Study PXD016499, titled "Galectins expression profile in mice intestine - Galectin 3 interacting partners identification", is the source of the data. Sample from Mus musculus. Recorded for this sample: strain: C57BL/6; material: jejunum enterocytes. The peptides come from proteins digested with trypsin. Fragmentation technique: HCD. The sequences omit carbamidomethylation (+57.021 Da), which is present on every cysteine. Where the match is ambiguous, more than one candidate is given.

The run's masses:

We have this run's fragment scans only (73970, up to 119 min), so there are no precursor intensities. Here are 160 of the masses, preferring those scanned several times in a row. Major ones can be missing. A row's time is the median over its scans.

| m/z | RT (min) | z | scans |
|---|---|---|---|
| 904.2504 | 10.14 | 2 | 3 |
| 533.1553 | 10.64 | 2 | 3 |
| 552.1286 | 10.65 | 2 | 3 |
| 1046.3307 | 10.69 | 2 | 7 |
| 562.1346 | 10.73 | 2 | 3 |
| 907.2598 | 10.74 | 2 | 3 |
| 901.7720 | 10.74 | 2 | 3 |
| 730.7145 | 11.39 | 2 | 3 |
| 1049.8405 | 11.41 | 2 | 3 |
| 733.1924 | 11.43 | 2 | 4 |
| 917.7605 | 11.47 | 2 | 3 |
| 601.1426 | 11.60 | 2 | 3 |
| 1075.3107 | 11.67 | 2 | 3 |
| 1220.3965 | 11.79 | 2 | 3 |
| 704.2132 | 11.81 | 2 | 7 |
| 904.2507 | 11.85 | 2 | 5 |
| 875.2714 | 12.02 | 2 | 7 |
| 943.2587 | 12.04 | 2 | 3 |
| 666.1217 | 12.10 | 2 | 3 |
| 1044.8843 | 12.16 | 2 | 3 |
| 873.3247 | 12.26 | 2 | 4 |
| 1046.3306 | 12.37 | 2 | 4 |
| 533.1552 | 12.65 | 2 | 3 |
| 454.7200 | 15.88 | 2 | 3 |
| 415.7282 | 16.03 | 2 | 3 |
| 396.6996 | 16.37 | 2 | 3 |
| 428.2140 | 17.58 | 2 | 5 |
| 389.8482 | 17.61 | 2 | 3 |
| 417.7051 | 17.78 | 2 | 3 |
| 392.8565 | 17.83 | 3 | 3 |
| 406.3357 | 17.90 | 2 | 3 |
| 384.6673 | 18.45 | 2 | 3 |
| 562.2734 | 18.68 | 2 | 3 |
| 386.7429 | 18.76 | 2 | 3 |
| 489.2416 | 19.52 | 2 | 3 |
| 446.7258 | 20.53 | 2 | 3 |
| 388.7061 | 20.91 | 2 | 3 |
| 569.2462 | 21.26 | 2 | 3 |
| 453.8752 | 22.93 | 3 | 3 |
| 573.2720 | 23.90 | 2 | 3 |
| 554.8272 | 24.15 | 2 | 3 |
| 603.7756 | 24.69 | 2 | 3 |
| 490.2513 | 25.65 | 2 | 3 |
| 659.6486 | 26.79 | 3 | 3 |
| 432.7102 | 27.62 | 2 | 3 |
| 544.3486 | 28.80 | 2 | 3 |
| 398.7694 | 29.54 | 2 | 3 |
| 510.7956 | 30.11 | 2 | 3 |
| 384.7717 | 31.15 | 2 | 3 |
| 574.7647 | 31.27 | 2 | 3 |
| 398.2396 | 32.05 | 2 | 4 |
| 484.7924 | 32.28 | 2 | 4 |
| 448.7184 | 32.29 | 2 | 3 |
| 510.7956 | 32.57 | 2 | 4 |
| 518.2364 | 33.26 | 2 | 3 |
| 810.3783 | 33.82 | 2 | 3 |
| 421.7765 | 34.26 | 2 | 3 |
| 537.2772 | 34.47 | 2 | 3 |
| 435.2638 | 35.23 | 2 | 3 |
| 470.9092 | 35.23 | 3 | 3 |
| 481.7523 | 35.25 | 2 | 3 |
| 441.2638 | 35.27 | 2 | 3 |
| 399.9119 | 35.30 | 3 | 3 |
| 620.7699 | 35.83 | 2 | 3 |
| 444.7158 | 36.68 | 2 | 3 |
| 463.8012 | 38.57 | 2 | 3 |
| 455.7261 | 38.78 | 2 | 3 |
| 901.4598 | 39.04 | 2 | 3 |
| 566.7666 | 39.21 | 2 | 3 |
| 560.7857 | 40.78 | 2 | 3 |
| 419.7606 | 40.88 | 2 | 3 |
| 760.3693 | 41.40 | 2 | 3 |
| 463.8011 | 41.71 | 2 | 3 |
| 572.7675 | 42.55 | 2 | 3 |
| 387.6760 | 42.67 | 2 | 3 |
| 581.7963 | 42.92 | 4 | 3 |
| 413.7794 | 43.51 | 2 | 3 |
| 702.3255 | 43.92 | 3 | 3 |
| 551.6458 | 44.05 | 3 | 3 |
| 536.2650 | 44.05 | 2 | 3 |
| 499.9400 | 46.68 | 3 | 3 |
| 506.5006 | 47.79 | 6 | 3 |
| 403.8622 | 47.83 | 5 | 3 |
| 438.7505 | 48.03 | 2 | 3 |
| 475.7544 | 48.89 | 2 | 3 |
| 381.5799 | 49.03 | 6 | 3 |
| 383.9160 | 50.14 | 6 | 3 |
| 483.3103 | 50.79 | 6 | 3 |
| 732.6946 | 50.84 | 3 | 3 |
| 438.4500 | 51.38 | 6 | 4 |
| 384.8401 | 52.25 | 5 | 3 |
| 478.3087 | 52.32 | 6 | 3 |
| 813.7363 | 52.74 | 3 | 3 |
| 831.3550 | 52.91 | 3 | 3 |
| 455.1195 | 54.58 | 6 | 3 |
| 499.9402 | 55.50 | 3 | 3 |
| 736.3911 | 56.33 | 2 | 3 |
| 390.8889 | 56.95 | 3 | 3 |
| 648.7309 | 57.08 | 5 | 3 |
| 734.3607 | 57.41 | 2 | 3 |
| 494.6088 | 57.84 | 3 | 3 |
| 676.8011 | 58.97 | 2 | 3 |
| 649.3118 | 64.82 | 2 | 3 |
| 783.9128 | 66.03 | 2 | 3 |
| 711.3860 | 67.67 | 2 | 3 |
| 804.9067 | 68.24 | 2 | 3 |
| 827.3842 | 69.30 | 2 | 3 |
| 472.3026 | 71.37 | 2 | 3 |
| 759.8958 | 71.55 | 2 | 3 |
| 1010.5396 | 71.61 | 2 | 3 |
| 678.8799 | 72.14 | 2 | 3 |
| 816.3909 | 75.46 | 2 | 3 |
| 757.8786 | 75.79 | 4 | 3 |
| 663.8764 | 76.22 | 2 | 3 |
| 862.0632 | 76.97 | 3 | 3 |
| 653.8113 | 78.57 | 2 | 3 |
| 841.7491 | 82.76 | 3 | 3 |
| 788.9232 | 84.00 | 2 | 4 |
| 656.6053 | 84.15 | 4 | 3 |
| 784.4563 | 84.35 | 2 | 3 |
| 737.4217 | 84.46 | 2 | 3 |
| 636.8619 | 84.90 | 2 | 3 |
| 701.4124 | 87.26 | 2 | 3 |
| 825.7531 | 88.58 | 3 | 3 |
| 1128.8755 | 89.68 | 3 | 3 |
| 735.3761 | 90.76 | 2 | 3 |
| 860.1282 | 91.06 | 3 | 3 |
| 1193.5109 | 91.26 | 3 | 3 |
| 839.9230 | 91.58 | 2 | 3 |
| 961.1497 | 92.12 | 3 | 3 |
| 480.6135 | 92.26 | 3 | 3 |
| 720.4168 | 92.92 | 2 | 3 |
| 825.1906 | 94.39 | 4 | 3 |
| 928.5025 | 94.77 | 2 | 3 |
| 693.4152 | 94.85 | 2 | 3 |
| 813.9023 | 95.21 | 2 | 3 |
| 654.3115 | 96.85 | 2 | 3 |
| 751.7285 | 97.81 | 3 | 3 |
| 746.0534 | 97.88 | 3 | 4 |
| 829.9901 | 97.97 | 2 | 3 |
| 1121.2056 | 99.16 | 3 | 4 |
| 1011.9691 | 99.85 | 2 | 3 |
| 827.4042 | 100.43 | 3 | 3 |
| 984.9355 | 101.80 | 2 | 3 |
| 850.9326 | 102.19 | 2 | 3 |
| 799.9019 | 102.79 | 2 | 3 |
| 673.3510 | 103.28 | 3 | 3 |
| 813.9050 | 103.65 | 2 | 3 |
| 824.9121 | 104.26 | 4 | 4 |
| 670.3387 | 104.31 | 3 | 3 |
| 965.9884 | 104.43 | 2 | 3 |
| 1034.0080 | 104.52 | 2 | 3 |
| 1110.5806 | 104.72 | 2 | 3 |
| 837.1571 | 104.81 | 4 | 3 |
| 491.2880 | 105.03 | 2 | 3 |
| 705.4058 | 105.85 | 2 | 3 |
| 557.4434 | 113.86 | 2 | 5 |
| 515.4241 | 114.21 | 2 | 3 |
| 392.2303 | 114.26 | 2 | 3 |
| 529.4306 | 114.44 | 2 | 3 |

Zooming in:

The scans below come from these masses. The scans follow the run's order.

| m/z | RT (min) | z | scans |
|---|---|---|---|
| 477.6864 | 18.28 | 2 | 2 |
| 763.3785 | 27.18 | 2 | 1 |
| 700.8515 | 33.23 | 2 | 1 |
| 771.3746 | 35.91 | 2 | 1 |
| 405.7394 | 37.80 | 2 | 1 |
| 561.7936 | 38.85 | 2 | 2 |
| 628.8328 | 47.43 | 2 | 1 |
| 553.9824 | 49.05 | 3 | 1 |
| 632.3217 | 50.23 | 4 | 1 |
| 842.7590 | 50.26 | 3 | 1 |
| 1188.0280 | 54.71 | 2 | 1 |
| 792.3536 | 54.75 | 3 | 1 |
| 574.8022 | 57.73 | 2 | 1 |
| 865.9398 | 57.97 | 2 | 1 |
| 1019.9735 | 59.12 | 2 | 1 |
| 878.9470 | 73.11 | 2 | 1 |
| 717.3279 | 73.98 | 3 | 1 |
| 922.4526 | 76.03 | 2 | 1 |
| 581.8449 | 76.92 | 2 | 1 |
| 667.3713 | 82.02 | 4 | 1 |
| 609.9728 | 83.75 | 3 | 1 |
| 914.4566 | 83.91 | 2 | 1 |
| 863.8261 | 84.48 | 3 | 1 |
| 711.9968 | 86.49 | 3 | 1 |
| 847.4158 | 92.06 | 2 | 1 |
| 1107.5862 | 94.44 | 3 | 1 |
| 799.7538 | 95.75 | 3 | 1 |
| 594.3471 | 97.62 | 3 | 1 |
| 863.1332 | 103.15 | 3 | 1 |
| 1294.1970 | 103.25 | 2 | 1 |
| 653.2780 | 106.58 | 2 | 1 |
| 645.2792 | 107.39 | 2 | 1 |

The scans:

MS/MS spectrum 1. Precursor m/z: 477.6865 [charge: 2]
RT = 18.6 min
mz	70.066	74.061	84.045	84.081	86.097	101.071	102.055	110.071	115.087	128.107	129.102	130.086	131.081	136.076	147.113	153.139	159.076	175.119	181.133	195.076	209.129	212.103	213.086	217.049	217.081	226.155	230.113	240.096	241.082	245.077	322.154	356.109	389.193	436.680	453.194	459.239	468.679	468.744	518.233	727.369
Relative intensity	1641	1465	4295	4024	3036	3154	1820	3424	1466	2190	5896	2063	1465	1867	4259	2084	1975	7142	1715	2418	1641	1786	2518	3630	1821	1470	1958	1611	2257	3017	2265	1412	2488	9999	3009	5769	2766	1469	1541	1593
Top hit: QEDEMM(ox)R
Conf.: likely, 80%
Other contenders: QEDEM(ox)MR, unlikely, 15%
Matched peaks under the best match: Imm-E-H2O = 84.045, a1 = 101.071, Imm-E = 102.055, y1 = 175.119, a2 = 230.113, b2-H2O = 240.096, b2-NH3 = 241.082, y2 = 322.154, b3-NH3 = 356.109, y3 = 453.194, p-H2O²⁺ = 468.679

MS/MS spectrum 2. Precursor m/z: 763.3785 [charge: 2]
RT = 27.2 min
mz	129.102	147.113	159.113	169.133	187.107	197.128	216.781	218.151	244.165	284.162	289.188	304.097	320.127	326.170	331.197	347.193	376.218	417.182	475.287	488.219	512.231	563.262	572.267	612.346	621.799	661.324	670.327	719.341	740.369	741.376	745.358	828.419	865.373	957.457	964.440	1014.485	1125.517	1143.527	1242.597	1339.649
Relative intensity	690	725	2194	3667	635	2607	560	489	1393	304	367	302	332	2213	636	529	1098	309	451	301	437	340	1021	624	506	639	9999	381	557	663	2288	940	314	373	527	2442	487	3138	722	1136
Top hit: SVPVEGESEHVSAAK
Conf.: confident, 99%
Matched peaks: y1-H2O = 129.102, y1 = 147.113, a2 = 159.113, internal-VP-CO = 169.133, b2 = 187.107, internal-VP = 197.128, y2 = 218.151, b3 = 284.162, y3 = 289.188, internal-PVE = 326.170, y4 = 376.218, y5 = 475.287, internal-PVEGE = 512.231, y11-H2O²⁺ = 563.262, y11²⁺ = 572.267, y6 = 612.346, y12²⁺ = 621.799, y13-H2O²⁺ = 661.324, y13²⁺ = 670.327, y8 = 828.419, y9 = 957.457, y10 = 1014.485, y11-H2O = 1125.517, y11 = 1143.527, y12 = 1242.597, y13 = 1339.649

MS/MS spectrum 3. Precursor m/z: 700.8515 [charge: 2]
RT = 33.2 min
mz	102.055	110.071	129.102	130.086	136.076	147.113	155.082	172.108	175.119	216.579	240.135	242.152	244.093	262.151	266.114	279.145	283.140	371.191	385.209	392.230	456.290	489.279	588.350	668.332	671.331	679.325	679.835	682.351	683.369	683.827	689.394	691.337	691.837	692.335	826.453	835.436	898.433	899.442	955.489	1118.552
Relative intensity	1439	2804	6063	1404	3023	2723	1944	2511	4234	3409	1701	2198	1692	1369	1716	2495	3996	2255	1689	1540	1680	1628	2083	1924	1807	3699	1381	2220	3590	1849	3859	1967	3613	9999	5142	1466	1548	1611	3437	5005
Top hit: (+26)-QQYEHTVQVSR
Conf.: probable, 90%
Matched peaks: Imm-E = 102.055, Imm-H = 110.071, Imm-Y = 136.076, b1 = 155.082, y1 = 175.119, y2 = 262.151, b2-NH3 = 266.114, b2 = 283.140, y4 = 489.279, y5 = 588.350, y6 = 689.394, p-H2O²⁺ = 691.837, p-NH3²⁺ = 692.335, y7 = 826.453, y8 = 955.489, y9 = 1118.552

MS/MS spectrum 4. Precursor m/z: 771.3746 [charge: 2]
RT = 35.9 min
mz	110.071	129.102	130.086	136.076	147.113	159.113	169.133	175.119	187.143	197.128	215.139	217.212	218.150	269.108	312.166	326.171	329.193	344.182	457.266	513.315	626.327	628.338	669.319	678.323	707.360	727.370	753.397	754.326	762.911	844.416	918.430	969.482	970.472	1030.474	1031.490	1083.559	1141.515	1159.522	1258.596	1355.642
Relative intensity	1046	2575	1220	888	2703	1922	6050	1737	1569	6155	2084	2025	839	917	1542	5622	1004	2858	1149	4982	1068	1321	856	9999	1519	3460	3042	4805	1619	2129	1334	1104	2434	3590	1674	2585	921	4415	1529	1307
Against scan 2, this peptide measures about 15.99 Da heavier. The peaks in common include scan 2's y1 and y2. Moved by the same mass: that scan's y6 to 628.338, y8 to 844.416, y10 to 1030.474, y11 to 1159.522, y12 to 1258.596.
Top hit: SVPVEGESEH(ox)VSAAK
Conf.: likely, 70%
Other contenders: something unlisted, unlikely, 30%
Matched peaks: Imm-H = 110.071, y1-H2O = 129.102, y1-NH3 = 130.086, y1 = 147.113, a2 = 159.113, y2 = 218.150, internal-PVE = 326.171, y6 = 628.338, y13-H2O²⁺ = 669.319, y13²⁺ = 678.323, y8 = 844.416, y10 = 1030.474, y11-H2O = 1141.515, y11 = 1159.522, y12 = 1258.596, y13 = 1355.642

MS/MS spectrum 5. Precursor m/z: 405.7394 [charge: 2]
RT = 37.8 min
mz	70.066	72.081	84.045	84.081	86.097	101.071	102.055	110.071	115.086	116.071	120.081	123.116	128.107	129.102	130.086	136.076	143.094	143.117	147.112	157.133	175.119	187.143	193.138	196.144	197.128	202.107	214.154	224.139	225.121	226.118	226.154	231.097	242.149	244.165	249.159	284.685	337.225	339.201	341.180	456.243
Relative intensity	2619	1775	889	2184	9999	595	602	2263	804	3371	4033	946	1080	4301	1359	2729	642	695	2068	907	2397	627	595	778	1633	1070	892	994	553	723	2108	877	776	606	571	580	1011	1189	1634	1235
Top hit: QLLPKDP
Conf.: possible, 60%
Other contenders: something unlisted, possible, 40%
Matched peaks: Imm-P = 70.066, Imm-Q-NH3 = 84.045, Imm-K-NH3 = 84.081, Imm-L/I = 86.097, a1 = 101.071, y1 = 116.071, a2 = 214.154, b2-H2O = 224.139, b2-NH3 = 225.121, y2 = 231.097, b2 = 242.149, b3-H2O = 337.225, b6-H2O²⁺ = 339.201, y3-H2O = 341.180, y4 = 456.243

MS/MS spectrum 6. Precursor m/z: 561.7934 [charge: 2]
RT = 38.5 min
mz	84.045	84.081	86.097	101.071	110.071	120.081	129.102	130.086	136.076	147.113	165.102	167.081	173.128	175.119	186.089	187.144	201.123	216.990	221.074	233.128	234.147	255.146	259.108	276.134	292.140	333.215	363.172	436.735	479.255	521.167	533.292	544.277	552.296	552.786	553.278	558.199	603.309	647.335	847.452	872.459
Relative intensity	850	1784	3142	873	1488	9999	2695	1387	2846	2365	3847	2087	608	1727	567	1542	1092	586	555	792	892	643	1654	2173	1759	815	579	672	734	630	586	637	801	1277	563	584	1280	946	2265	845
Top hit: FQSLNAEVSK
Conf.: confident, 99%
Matched peaks: Imm-E-H2O = 84.045, Imm-K-NH3 = 84.081, Imm-L/I = 86.097, Imm-Q = 101.071, Imm-F = 120.081, y1-H2O = 129.102, y1-NH3 = 130.086, y1 = 147.113, internal-SL-CO = 173.128, internal-NA = 186.089, internal-SL = 201.123, y2 = 234.147, b2-NH3 = 259.108, b2 = 276.134, y3 = 333.215, y9-H2O²⁺ = 479.255, y5 = 533.292, p-H2O²⁺ = 552.786, p-NH3²⁺ = 553.278, y6 = 647.335, y8 = 847.452

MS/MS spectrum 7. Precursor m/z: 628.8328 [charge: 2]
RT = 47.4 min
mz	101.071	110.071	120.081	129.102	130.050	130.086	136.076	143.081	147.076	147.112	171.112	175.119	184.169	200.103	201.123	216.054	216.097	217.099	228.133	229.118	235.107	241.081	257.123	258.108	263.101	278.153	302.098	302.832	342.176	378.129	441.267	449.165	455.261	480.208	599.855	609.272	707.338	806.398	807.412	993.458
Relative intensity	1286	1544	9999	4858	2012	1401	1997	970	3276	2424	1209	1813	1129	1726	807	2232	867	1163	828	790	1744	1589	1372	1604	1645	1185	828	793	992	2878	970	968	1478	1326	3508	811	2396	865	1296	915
Top hit: AAAQLLQSQAQQ
Conf.: probable, 85%
Other contenders: something unlisted, unlikely, 15%
Matched peaks: Imm-Q = 101.071, y1-NH3 = 130.050, b2 = 143.081, y1 = 147.076, y2-H2O = 257.123, y2-NH3 = 258.108, b4 = 342.176, b5 = 455.261

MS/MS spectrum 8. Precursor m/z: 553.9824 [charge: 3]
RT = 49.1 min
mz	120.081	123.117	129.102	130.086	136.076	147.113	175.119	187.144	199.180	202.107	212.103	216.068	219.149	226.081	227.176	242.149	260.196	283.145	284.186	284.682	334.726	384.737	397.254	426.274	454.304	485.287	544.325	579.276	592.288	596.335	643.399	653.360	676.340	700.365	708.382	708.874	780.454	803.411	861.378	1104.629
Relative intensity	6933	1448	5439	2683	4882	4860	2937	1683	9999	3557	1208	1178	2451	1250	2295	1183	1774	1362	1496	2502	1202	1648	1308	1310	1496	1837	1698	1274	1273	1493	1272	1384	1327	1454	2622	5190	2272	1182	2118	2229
Top hit: LIQNSPNLHVFHLK
Conf.: confident, 99%
Matched peaks: Imm-F = 120.081, y1-H2O = 129.102, y1-NH3 = 130.086, y1 = 147.113, a2 = 199.180, internal-PN = 212.103, b2 = 227.176, internal-IQ = 242.149, y2 = 260.196, y3 = 397.254, y4 = 544.325, y10²⁺ = 596.335, y5 = 643.399, b6 = 653.360, y12-H2O²⁺ = 708.382, y12-NH3²⁺ = 708.874, y6 = 780.454, y9 = 1104.629

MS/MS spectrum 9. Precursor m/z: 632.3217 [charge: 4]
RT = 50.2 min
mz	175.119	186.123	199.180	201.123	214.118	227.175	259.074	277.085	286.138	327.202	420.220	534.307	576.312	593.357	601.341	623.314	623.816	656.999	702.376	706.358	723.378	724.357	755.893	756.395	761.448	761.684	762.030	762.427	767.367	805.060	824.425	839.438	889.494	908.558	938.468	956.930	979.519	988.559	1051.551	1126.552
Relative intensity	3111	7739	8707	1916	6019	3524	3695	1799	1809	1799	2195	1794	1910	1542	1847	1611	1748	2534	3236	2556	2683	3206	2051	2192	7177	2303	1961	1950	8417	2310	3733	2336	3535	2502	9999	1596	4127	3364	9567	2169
Top hit: LLESDSRPQNLFSAEHGQEQLK
Conf.: probable, 90%
Matched peaks: a2 = 199.180, b2 = 227.175, y7²⁺ = 420.220, y17³⁺ = 656.999, y6 = 702.376, y19³⁺ = 724.357, y20³⁺ = 767.367, y21³⁺ = 805.060, y7 = 839.438, y10 = 1126.552

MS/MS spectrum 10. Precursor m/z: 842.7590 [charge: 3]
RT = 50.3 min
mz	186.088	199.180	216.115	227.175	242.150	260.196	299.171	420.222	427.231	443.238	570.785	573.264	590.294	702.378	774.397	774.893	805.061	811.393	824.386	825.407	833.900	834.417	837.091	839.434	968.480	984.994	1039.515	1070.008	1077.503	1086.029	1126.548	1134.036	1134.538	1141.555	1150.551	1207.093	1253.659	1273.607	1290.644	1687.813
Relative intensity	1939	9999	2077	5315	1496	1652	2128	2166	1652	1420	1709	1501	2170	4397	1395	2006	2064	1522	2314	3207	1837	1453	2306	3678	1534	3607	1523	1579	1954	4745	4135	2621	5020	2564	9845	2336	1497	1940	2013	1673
The same neutral mass as scan 9, at another charge and at about the same time. Shared peaks include that scan's b2, y6, y7, y7²⁺, y10 and y21³⁺.
Top hit: LLESDSRPQNLFSAEHGQEQLK
Conf.: confident, 99%
Matched peaks: internal-GQ = 186.088, a2 = 199.180, b2 = 227.175, internal-QL = 242.150, y2 = 260.196, y7²⁺ = 420.222, b10²⁺ = 570.785, y6 = 702.378, y21³⁺ = 805.061, y7 = 839.434, y8 = 968.480, y17²⁺ = 984.994, y9 = 1039.515, b19²⁺ = 1070.008, y19-NH3²⁺ = 1077.503, y19²⁺ = 1086.029, y10 = 1126.548, b20²⁺ = 1134.036, b20²⁺ M+1 = 1134.538, y20²⁺ = 1150.551, y21²⁺ = 1207.093, b11 = 1253.659, y11 = 1273.607, b15 = 1687.813

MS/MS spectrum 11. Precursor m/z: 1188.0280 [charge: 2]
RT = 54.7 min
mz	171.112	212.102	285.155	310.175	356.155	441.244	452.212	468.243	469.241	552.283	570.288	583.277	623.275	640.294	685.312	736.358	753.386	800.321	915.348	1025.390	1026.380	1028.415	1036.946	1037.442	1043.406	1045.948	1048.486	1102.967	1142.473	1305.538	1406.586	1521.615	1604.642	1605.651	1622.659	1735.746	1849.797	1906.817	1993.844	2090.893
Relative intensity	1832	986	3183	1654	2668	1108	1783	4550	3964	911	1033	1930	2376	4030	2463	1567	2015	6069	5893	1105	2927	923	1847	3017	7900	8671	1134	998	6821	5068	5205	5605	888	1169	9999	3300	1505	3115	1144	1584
Top hit: VANPSGNLTDTYVQDCGDGTYK
Conf.: confident, 99%
Matched peaks: b2 = 171.112, internal-NP = 212.102, b3 = 285.155, y2 = 310.175, internal-NPSG = 356.155, a5 = 441.244, b5-NH3 = 452.212, y4 = 468.243, b5 = 469.241, internal-PSGNLT = 570.288, b7-NH3 = 623.275, b8-NH3 = 736.358, b8 = 753.386, y7 = 800.321, y8 = 915.348, y9-H2O = 1025.390, y9-NH3 = 1026.380, y19-H2O²⁺ = 1036.946, y19-NH3²⁺ = 1037.442, y9 = 1043.406, y19²⁺ = 1045.948, y20²⁺ = 1102.967, y10 = 1142.473, y11 = 1305.538, y12 = 1406.586, y13 = 1521.615, y14-H2O = 1604.642, y14-H2O M+1 = 1605.651, y14 = 1622.659, b16 = 1735.746, y16 = 1849.797, y17 = 1906.817, y18 = 1993.844, y19 = 2090.893

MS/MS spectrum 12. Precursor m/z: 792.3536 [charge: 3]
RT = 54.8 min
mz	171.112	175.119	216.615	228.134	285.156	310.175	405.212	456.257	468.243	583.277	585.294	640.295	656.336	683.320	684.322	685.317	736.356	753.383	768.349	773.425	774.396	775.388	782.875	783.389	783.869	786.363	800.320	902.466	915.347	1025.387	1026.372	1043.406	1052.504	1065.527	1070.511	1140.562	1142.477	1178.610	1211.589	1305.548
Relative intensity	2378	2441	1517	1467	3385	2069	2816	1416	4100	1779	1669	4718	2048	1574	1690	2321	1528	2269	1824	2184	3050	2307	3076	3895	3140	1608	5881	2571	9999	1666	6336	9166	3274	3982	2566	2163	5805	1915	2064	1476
Same neutral mass as scan 11, at another charge and at about the same time. Recurring here: that scan's b8, y2, y4, y7, y8, y9, y10 and y11.
Top hit: VANPSGNLTDTYVQDCGDGTYK
Conf.: confident, 99%
Matched peaks: b2 = 171.112, internal-NL = 228.134, b3 = 285.156, y2 = 310.175, y4 = 468.243, y5 = 583.277, b7 = 640.295, b8-NH3 = 736.356, b8 = 753.383, y7 = 800.320, y8 = 915.347, y9-H2O = 1025.387, y9-NH3 = 1026.372, y9 = 1043.406, b11-H2O = 1052.504, b11 = 1070.511, y10 = 1142.477, y11 = 1305.548
Likely co-fragmented peptide: IYQIYEGTAQIQR, 2+, precursor 791.92. Ions: y1 = 175.119, b3 = 405.212, y7 = 773.425, y8 = 902.466, y9 = 1065.527, y10 = 1178.610

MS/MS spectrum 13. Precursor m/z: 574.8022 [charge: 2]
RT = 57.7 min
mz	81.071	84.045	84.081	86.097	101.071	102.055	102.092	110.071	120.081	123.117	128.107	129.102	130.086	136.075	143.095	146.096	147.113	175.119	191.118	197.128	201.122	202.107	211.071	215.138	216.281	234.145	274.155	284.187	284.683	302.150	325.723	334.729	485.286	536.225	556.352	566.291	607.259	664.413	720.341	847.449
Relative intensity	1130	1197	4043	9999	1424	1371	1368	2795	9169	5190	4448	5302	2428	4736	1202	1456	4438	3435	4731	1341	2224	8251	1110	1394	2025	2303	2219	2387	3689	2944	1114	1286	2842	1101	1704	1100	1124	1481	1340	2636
Top hit: (+26)-FQSLNAEVSK
Conf.: unlikely, 35%
Other contenders: something unlisted, likely, 65%
Matched peaks: Imm-E-H2O = 84.045, Imm-K-NH3 = 84.081, Imm-L/I = 86.097, Imm-Q = 101.071, Imm-E = 102.055, Imm-F = 120.081, y1-H2O = 129.102, y1-NH3 = 130.086, a1 = 146.096, y1 = 147.113, y2 = 234.145, a2 = 274.155, b2 = 302.150, p-NH3²⁺ = 566.291, y8 = 847.449

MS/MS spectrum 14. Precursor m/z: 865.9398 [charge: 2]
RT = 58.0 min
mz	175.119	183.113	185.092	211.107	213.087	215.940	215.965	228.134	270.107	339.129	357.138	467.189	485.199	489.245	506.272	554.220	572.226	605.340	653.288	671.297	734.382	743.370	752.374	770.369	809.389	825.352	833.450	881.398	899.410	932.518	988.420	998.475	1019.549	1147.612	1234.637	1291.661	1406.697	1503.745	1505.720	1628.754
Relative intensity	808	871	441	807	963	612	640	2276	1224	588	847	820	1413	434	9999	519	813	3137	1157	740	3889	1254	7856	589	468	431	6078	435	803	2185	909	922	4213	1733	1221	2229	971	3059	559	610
Top hit: INPDGSQSVVEVPYAR
Conf.: confident, 99%
Matched peaks: y1 = 175.119, internal-PD-CO = 185.092, b2-NH3 = 211.107, internal-PD = 213.087, b2 = 228.134, internal-PDG = 270.107, internal-PDGS = 357.138, internal-PDGSQ = 485.199, y4-NH3 = 489.245, y4 = 506.272, internal-PDGSQS = 572.226, y5 = 605.340, y6 = 734.382, y14-H2O²⁺ = 743.370, y14²⁺ = 752.374, y15²⁺ = 809.389, y7 = 833.450, b9-NH3 = 881.398, y8 = 932.518, y9 = 1019.549, y10 = 1147.612, y11 = 1234.637, y12 = 1291.661, y13 = 1406.697, y14 = 1503.745

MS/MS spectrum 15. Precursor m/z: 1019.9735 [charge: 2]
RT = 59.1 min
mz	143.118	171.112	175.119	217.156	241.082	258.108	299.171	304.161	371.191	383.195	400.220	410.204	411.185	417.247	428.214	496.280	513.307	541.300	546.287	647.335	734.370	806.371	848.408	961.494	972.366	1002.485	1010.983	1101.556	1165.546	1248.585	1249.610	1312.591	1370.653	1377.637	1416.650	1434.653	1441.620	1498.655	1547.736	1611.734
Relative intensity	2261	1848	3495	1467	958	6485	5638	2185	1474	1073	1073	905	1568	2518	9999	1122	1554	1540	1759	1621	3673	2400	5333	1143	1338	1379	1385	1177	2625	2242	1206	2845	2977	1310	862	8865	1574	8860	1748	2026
Top hit: GIQEIGEM(ox)M(ox)GLNSTELER
Conf.: confident, 99%
Matched peaks: a2 = 143.118, b2 = 171.112, y1 = 175.119, internal-QE = 258.108, b3 = 299.171, y2 = 304.161, internal-IQE = 371.191, y3-NH3 = 400.220, b4-H2O = 410.204, b4-NH3 = 411.185, y3 = 417.247, b4 = 428.214, a5 = 513.307, b5 = 541.300, y4 = 546.287, y5 = 647.335, y6 = 734.370, y14²⁺ = 806.371, y7 = 848.408, y8 = 961.494, y10-CH4SO = 1101.556, y10 = 1165.546, y11-CH4SO = 1248.585, y11 = 1312.591, y12-CH4SO = 1377.637, y13-CH4SO = 1434.653, y12 = 1441.620, y13 = 1498.655, y14-CH4SO = 1547.736, y14 = 1611.734

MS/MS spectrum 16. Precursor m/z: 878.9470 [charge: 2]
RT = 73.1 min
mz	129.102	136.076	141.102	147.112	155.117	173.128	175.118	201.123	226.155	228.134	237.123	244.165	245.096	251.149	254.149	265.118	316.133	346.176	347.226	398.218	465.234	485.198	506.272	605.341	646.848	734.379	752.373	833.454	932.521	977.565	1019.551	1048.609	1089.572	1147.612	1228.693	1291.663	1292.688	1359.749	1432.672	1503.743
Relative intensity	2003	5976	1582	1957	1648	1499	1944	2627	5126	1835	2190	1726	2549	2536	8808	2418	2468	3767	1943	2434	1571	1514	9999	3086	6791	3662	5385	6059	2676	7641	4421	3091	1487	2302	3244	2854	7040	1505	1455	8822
Compared with scan 14, this peptide measures about 26.01 Da heavier. Shared peaks include that scan's y6, y7, y8, y9, y10, y12, y14 and y14²⁺. Moved by the same mass: scan 14's b2 to 254.149.
Top hit: (+26)-INPDGSQSVVEVPYAR
Conf.: likely, 65%
Other contenders: something unlisted, unlikely, 35%
Matched peaks: Imm-Y = 136.076, y1 = 175.118, a2 = 226.155, b2-NH3 = 237.123, b2 = 254.149, internal-PDGSQ = 485.198, y4 = 506.272, y5 = 605.341, y6 = 734.379, y14²⁺ = 752.373, y7 = 833.454, y8 = 932.521, y9 = 1019.551, y10 = 1147.612, y12 = 1291.663, y14 = 1503.743

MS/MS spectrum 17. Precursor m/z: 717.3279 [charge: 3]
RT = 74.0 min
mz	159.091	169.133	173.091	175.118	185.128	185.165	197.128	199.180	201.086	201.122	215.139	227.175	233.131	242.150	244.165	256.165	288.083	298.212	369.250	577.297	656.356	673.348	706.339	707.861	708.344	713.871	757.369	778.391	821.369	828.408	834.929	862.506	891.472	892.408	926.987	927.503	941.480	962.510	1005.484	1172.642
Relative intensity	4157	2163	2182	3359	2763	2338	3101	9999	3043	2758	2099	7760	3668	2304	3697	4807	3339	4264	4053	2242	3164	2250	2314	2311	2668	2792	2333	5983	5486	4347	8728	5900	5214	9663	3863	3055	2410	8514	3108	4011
Top hit: AELGNSGDWSQIADEVM(ox)SPK
Conf.: probable, 90%
Matched peaks: Imm-W = 159.091, a2 = 173.091, b2 = 201.086, y2 = 244.165, y5 = 577.297, y6 = 706.339, y7-CH4SO = 757.369, y7 = 821.369, y8-CH4SO = 828.408, y8 = 892.408, y9 = 1005.484

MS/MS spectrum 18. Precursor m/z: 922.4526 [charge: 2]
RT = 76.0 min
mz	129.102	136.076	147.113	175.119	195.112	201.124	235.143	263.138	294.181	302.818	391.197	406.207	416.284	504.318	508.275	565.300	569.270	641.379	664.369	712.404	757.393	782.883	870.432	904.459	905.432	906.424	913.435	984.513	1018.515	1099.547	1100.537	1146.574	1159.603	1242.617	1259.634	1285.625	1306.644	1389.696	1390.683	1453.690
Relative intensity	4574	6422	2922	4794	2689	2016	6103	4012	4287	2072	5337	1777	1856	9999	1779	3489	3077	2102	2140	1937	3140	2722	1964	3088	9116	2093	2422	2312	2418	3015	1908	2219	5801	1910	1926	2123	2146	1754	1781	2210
Top hit: YVQFM(ox)GGWFAHPIFK
Conf.: confident, 99%
Matched peaks: y1-H2O = 129.102, Imm-Y = 136.076, y1 = 147.113, a2 = 235.143, b2 = 263.138, y2 = 294.181, b3 = 391.197, y4 = 504.318, y5 = 641.379, y6 = 712.404, y13-NH3²⁺ = 782.883, y10 = 1159.603, y11 = 1306.644, y12 = 1453.690

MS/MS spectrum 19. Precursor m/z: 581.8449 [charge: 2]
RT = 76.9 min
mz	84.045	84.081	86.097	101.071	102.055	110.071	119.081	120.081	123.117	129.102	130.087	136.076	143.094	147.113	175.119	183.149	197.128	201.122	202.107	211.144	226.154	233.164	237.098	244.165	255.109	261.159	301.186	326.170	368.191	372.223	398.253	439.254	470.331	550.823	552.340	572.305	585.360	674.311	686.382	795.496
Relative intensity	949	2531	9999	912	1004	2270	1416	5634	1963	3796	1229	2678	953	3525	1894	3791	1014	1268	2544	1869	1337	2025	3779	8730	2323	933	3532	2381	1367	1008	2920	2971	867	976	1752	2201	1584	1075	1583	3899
Top hit: TH(ox)LPIDLLPK
Conf.: likely, 75%
Other contenders: something unlisted, unlikely, 25%
Matched peaks: Imm-K-NH3 = 84.081, Imm-L/I = 86.097, Imm-H = 110.071, y1-H2O = 129.102, y1-NH3 = 130.087, y1 = 147.113, internal-LP-CO = 183.149, internal-LP = 211.144, y2-H2O = 226.154, b2-H2O = 237.098, y2 = 244.165, b2 = 255.109, internal-PID = 326.170, b3 = 368.191, y7²⁺ = 398.253, internal-LPID = 439.254, y4 = 470.331, internal-PIDLL = 552.340, y5 = 585.360, y7 = 795.496

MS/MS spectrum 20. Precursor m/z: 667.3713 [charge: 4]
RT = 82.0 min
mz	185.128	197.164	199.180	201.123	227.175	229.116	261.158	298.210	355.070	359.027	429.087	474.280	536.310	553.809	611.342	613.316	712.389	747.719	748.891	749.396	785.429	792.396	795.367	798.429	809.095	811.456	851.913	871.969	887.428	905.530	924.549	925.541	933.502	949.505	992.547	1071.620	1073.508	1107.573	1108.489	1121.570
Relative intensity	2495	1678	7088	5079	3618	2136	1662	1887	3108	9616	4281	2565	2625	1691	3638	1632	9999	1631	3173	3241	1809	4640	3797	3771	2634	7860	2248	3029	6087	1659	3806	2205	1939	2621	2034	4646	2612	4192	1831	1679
Top hit: KIAIFGGTHGNELTGVFLVTHWLR
Conf.: confident, 99%
Matched peaks: internal-IAI = 298.210, y3 = 474.280, y8²⁺ = 536.310, y4 = 611.342, b12²⁺ = 613.316, y5 = 712.389, y20³⁺ = 747.719, b15²⁺ = 748.891, b15²⁺ M+1 = 749.396, y21³⁺ = 785.429, b16²⁺ = 798.429, y22³⁺ = 809.095, y6 = 811.456, b17²⁺ = 871.969, y7 = 924.549, b9 = 925.541, y8 = 1071.620

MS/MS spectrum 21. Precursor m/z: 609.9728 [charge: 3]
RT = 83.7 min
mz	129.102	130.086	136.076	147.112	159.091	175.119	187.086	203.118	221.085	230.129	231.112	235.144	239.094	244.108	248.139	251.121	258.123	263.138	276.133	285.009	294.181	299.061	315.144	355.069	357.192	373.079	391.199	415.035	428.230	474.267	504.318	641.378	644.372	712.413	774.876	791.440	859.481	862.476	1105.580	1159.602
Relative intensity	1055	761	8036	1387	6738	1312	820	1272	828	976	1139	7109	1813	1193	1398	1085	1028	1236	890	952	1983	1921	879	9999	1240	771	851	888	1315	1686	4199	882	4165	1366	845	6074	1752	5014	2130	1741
Against scan 18, the neutral mass is about 15.99 Da lighter. Recurring here: scan 18's b2, b3, y1, y2, y4, y5, y6 and y10.
Top hit: YVQFMGGWFAHPIFK
Conf.: confident, 99%
Matched peaks: y1-H2O = 129.102, y1-NH3 = 130.086, Imm-Y = 136.076, y1 = 147.112, Imm-W = 159.091, a2 = 235.144, internal-GW = 244.108, internal-QF-CO = 248.139, b2 = 263.138, internal-QF = 276.133, y2 = 294.181, b3 = 391.199, y4 = 504.318, y5 = 641.378, y6 = 712.413, y13-NH3²⁺ = 774.876, y7 = 859.481, y10 = 1159.602
Likely co-fragmented peptide: IGWAFGLGLER, 2+, precursor 609.84. Ions: y1 = 175.119, b3 = 357.192, b4 = 428.230, y4 = 474.267, y6 = 644.372, y7 = 791.440, y8 = 862.476, y10 = 1105.580

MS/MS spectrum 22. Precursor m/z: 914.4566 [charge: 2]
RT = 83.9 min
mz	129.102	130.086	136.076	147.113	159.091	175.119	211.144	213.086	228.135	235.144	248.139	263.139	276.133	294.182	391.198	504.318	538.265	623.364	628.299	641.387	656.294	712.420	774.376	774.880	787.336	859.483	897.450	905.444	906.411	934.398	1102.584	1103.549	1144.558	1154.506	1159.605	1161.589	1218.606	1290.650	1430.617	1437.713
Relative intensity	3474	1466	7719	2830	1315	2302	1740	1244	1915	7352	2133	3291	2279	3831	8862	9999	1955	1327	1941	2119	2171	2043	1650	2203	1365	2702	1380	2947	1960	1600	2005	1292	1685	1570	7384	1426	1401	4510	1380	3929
The same neutral mass as scan 21, at another charge and at about the same time. Recurring here: that scan's b2, b3, y1, y2, y4, y6, y7 and y10.
Top hit: YVQFMGGWFAHPIFK
Conf.: confident, 99%
Matched peaks: y1-H2O = 129.102, y1-NH3 = 130.086, Imm-Y = 136.076, y1 = 147.113, Imm-W = 159.091, internal-PI = 211.144, internal-VQ = 228.135, a2 = 235.144, internal-QF-CO = 248.139, b2 = 263.139, internal-QF = 276.133, y2 = 294.182, b3 = 391.198, y4 = 504.318, b4 = 538.265, y6 = 712.420, y13-NH3²⁺ = 774.880, y7 = 859.483, p-H2O²⁺ = 905.444, y9 = 1102.584, y10 = 1159.605, y11 = 1290.650, y12 = 1437.713

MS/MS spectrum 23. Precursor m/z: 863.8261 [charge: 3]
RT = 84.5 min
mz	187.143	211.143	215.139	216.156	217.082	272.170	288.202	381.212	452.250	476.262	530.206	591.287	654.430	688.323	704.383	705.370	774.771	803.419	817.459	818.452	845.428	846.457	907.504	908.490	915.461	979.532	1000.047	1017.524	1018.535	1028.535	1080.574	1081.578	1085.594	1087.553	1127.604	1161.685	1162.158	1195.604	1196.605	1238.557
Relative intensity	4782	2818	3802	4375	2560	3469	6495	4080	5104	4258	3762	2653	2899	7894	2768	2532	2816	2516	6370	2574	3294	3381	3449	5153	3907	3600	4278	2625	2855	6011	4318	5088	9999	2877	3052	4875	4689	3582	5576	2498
Top hit: GPLPLLGQSEAVKTLPQLSAVSDIR
Conf.: possible, 60%
Other contenders: something unlisted, possible, 40%
Matched peaks: y2 = 288.202, y22³⁺ = 774.771, b9-NH3 = 846.457, y17²⁺ = 907.504, y19²⁺ = 1000.047, y10 = 1085.594

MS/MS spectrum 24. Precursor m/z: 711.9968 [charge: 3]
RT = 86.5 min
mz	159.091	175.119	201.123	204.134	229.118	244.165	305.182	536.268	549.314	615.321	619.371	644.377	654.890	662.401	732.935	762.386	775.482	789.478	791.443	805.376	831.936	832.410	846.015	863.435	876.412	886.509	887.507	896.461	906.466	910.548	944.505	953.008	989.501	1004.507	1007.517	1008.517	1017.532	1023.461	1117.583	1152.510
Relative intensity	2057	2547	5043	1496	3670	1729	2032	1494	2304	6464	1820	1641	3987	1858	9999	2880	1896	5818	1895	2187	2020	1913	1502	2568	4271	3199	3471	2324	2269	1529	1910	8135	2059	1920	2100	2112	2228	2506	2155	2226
Against scan 17, the neutral mass is about 15.99 Da lighter. The peaks in common include scan 17's y2. Shifted by that mass: that scan's y7 to 805.376, y8 to 876.412, y9 to 989.501.
Top hit: AELGNSGDWSQIADEVMSPK
Conf.: possible, 60%
Other contenders: something unlisted, possible, 40%
Matched peaks: Imm-W = 159.091, y2 = 244.165, y7 = 805.376, y8 = 876.412, y9 = 989.501, y19-NH3²⁺ = 1023.461
Likely co-fragmented peptide: VELESRLEGLTDEINFLR, 3+, precursor 711.71. Ions: y1 = 175.119, b2 = 229.118, y4 = 549.314, y5 = 662.401, y6 = 791.443, y7 = 906.466, y8 = 1007.517

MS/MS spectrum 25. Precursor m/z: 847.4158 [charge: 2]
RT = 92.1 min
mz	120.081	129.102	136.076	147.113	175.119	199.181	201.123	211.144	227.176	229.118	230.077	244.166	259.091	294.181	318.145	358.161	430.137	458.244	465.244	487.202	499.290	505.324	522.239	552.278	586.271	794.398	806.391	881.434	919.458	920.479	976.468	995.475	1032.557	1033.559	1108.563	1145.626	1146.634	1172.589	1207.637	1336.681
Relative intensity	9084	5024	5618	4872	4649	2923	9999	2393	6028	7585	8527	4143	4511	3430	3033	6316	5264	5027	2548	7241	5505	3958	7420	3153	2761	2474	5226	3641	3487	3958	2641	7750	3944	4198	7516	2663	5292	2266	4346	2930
Top hit: DLEEVLNSELSGNFK
Conf.: confident, 99%
Matched peaks: Imm-F = 120.081, y1-H2O = 129.102, y1 = 147.113, a2 = 201.123, b2 = 229.118, internal-EE = 259.091, y2 = 294.181, b3 = 358.161, y4 = 465.244, b4 = 487.202, y5 = 552.278, b5 = 586.271, y7 = 794.398, y8 = 881.434, y9 = 995.475, y10 = 1108.563, y11 = 1207.637, y12 = 1336.681

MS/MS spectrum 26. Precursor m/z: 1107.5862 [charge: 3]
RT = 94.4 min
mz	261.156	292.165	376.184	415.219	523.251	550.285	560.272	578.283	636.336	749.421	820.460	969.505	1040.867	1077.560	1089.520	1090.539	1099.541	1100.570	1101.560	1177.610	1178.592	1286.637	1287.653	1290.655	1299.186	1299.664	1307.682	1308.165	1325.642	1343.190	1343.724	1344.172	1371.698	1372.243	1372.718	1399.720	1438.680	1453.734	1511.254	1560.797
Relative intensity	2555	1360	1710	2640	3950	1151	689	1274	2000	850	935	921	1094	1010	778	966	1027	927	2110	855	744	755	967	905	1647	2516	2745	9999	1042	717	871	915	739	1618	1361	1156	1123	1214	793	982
Top hit: unassigned

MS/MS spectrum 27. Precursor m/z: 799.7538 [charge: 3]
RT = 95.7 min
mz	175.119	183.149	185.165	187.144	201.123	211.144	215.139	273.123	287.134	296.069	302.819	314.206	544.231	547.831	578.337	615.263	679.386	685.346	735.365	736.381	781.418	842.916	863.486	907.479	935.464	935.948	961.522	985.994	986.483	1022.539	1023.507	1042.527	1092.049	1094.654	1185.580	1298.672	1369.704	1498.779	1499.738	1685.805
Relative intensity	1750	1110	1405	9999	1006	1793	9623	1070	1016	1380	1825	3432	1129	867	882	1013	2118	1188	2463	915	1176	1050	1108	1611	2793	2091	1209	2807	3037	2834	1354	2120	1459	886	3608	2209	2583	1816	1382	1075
Top hit: TLVLTGQWEALYDEVTQFRK
Conf.: confident, 99%
Matched peaks: a2 = 187.144, internal-VT = 201.123, b2 = 215.139, internal-TGQ = 287.134, b3 = 314.206, y4 = 578.337, y5 = 679.386, y11²⁺ = 685.346, y13²⁺ = 842.916, y15²⁺ = 935.464, y16²⁺ = 985.994, y8 = 1022.539, y17²⁺ = 1042.527, y18²⁺ = 1092.049, y9 = 1185.580, y10 = 1298.672, y11 = 1369.704, y12 = 1498.779

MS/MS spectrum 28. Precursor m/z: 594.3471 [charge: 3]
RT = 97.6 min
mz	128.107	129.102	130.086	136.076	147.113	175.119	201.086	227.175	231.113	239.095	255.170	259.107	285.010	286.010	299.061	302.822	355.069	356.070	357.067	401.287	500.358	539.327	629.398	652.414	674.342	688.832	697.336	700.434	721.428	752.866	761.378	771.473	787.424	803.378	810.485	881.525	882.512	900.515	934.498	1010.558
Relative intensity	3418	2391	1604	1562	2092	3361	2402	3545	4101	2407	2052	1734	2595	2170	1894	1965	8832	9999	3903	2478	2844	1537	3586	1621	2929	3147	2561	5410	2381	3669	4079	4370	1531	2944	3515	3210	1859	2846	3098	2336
Top hit: (ac)-RQVLLSAAEAAEVILR
Conf.: possible, 60%
Other contenders: something unlisted, possible, 40%
Matched peaks: y1 = 175.119, y3 = 401.287, y4 = 500.358, b4 = 539.327, y5 = 629.398, b5 = 652.414, y6 = 700.434, b6-H2O = 721.428, y7 = 771.473, b7 = 810.485, b8 = 881.525, y8-H2O = 882.512, y8 = 900.515, b9 = 1010.558

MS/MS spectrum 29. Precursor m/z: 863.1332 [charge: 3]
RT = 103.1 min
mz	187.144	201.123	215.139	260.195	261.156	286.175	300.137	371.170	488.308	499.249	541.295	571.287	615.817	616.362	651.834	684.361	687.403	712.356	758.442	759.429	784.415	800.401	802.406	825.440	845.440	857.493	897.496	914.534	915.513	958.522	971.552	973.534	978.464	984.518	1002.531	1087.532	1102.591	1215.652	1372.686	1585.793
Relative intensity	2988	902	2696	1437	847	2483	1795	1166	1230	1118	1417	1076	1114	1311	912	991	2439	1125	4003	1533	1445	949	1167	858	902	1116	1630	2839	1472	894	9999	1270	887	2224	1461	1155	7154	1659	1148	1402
Top hit: TIALSSAGTLSPMAAIMGGVAAQEVLK
Conf.: confident, 99%
Matched peaks: a2 = 187.144, internal-LS = 201.123, b2 = 215.139, y2 = 260.195, b3 = 286.175, internal-PMA = 300.137, y4 = 488.308, y5 = 616.362, y6 = 687.403, y7 = 758.442, b9-H2O = 784.415, b10-H2O = 897.496, y9 = 914.534, b10 = 915.513, y10 = 971.552, y11 = 1102.591

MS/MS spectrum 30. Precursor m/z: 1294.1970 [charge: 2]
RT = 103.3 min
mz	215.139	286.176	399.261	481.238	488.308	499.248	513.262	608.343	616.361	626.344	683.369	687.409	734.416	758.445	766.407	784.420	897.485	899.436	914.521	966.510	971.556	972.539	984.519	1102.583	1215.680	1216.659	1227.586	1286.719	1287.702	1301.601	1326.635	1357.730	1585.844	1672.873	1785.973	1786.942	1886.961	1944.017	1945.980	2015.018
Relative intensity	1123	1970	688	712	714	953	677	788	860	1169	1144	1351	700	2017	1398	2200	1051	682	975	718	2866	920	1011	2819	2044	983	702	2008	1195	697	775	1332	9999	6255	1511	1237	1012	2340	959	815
Same neutral mass as scan 29, at another charge and at about the same time. Recurring here: that scan's b3, y4, y5, y6, y7, y9, y10 and y11.
Top hit: TIALSSAGTLSPMAAIMGGVAAQEVLK
Conf.: confident, 99%
Matched peaks: b2 = 215.139, b3 = 286.176, b4 = 399.261, y4 = 488.308, y5 = 616.361, b7-H2O = 626.344, b8-H2O = 683.369, y6 = 687.409, y7 = 758.445, b9-H2O = 784.420, y9 = 914.521, y10 = 971.556, b11-H2O = 984.519, y11 = 1102.583, y12 = 1215.680, y13 = 1286.719, y14 = 1357.730, y16 = 1585.844, y17 = 1672.873, y18 = 1785.973, y20 = 1944.017

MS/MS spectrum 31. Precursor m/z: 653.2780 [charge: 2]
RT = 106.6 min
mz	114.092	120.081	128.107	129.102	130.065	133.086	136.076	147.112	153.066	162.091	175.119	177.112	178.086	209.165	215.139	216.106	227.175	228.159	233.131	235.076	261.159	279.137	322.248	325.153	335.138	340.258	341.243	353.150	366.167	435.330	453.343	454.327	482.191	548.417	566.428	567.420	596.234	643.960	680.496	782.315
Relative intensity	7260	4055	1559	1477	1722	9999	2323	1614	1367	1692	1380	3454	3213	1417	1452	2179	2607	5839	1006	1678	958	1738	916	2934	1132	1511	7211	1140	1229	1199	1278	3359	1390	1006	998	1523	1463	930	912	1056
Top hit: (ac)-YFENWSASM(ox)I
Conf.: likely, 70%
Other contenders: something unlisted, unlikely, 30%
Matched peaks: y1-H2O = 114.092, Imm-F = 120.081, Imm-Y = 136.076, a1 = 178.086, y2-CH4SO = 215.139, y2 = 279.137, a2 = 325.153, b2-H2O = 335.138, b2 = 353.150, y3 = 366.167, b3 = 482.191, b4 = 596.234, b5 = 782.315

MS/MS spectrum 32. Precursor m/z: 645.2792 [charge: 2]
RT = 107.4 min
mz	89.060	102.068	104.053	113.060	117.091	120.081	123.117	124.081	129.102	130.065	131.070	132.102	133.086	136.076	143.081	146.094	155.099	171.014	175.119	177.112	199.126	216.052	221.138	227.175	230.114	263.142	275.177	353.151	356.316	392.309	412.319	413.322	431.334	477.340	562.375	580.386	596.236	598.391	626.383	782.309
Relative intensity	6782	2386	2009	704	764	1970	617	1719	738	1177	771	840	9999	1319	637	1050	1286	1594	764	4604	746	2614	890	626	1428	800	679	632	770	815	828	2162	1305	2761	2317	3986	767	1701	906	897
Top hit: (ac)-YFENWSASMI
Conf.: possible, 40%
Other contenders: something unlisted, possible, 60%
Matched peaks: Imm-M = 104.053, Imm-F = 120.081, y1 = 132.102, Imm-Y = 136.076, y2 = 263.142, b2 = 353.151, b4 = 596.236, b5 = 782.309

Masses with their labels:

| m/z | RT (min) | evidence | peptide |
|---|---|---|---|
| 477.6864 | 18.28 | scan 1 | QEDEMM(ox)R (site uncertain) |
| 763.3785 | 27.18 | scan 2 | SVPVEGESEHVSAAK |
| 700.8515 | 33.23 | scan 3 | (+26)-QQYEHTVQVSR |
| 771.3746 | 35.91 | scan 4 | SVPVEGESEH(ox)VSAAK (uncertain) |
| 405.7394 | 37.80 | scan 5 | QLLPKDP (uncertain) |
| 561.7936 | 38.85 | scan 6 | FQSLNAEVSK |
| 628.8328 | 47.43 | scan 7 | AAAQLLQSQAQQ |
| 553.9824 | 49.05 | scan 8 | LIQNSPNLHVFHLK |
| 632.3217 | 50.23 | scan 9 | LLESDSRPQNLFSAEHGQEQLK |
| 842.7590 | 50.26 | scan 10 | LLESDSRPQNLFSAEHGQEQLK |
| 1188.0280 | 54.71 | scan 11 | VANPSGNLTDTYVQDCGDGTYK |
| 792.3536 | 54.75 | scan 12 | VANPSGNLTDTYVQDCGDGTYK |
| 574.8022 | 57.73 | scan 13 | (+26)-FQSLNAEVSK (only a guess) |
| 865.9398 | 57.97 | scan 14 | INPDGSQSVVEVPYAR |
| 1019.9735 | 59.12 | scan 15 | GIQEIGEM(ox)M(ox)GLNSTELER |
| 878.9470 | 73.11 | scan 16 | (+26)-INPDGSQSVVEVPYAR (uncertain) |
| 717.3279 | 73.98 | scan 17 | AELGNSGDWSQIADEVM(ox)SPK |
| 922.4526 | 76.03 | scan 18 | YVQFM(ox)GGWFAHPIFK |
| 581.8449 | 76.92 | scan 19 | TH(ox)LPIDLLPK (uncertain) |
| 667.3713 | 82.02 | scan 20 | KIAIFGGTHGNELTGVFLVTHWLR |
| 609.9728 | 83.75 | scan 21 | YVQFMGGWFAHPIFK |
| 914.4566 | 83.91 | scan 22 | YVQFMGGWFAHPIFK |
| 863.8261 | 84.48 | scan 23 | GPLPLLGQSEAVKTLPQLSAVSDIR (uncertain) |
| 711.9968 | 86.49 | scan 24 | AELGNSGDWSQIADEVMSPK (uncertain) |
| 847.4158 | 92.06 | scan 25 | DLEEVLNSELSGNFK |
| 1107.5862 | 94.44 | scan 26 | unassigned |
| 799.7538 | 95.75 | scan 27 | TLVLTGQWEALYDEVTQFRK |
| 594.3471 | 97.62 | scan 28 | (ac)-RQVLLSAAEAAEVILR (uncertain) |
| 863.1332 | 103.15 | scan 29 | TIALSSAGTLSPMAAIMGGVAAQEVLK |
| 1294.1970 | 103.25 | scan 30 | TIALSSAGTLSPMAAIMGGVAAQEVLK |
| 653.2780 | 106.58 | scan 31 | (ac)-YFENWSASM(ox)I (uncertain) |
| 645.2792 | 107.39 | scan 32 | (ac)-YFENWSASMI (only a guess) |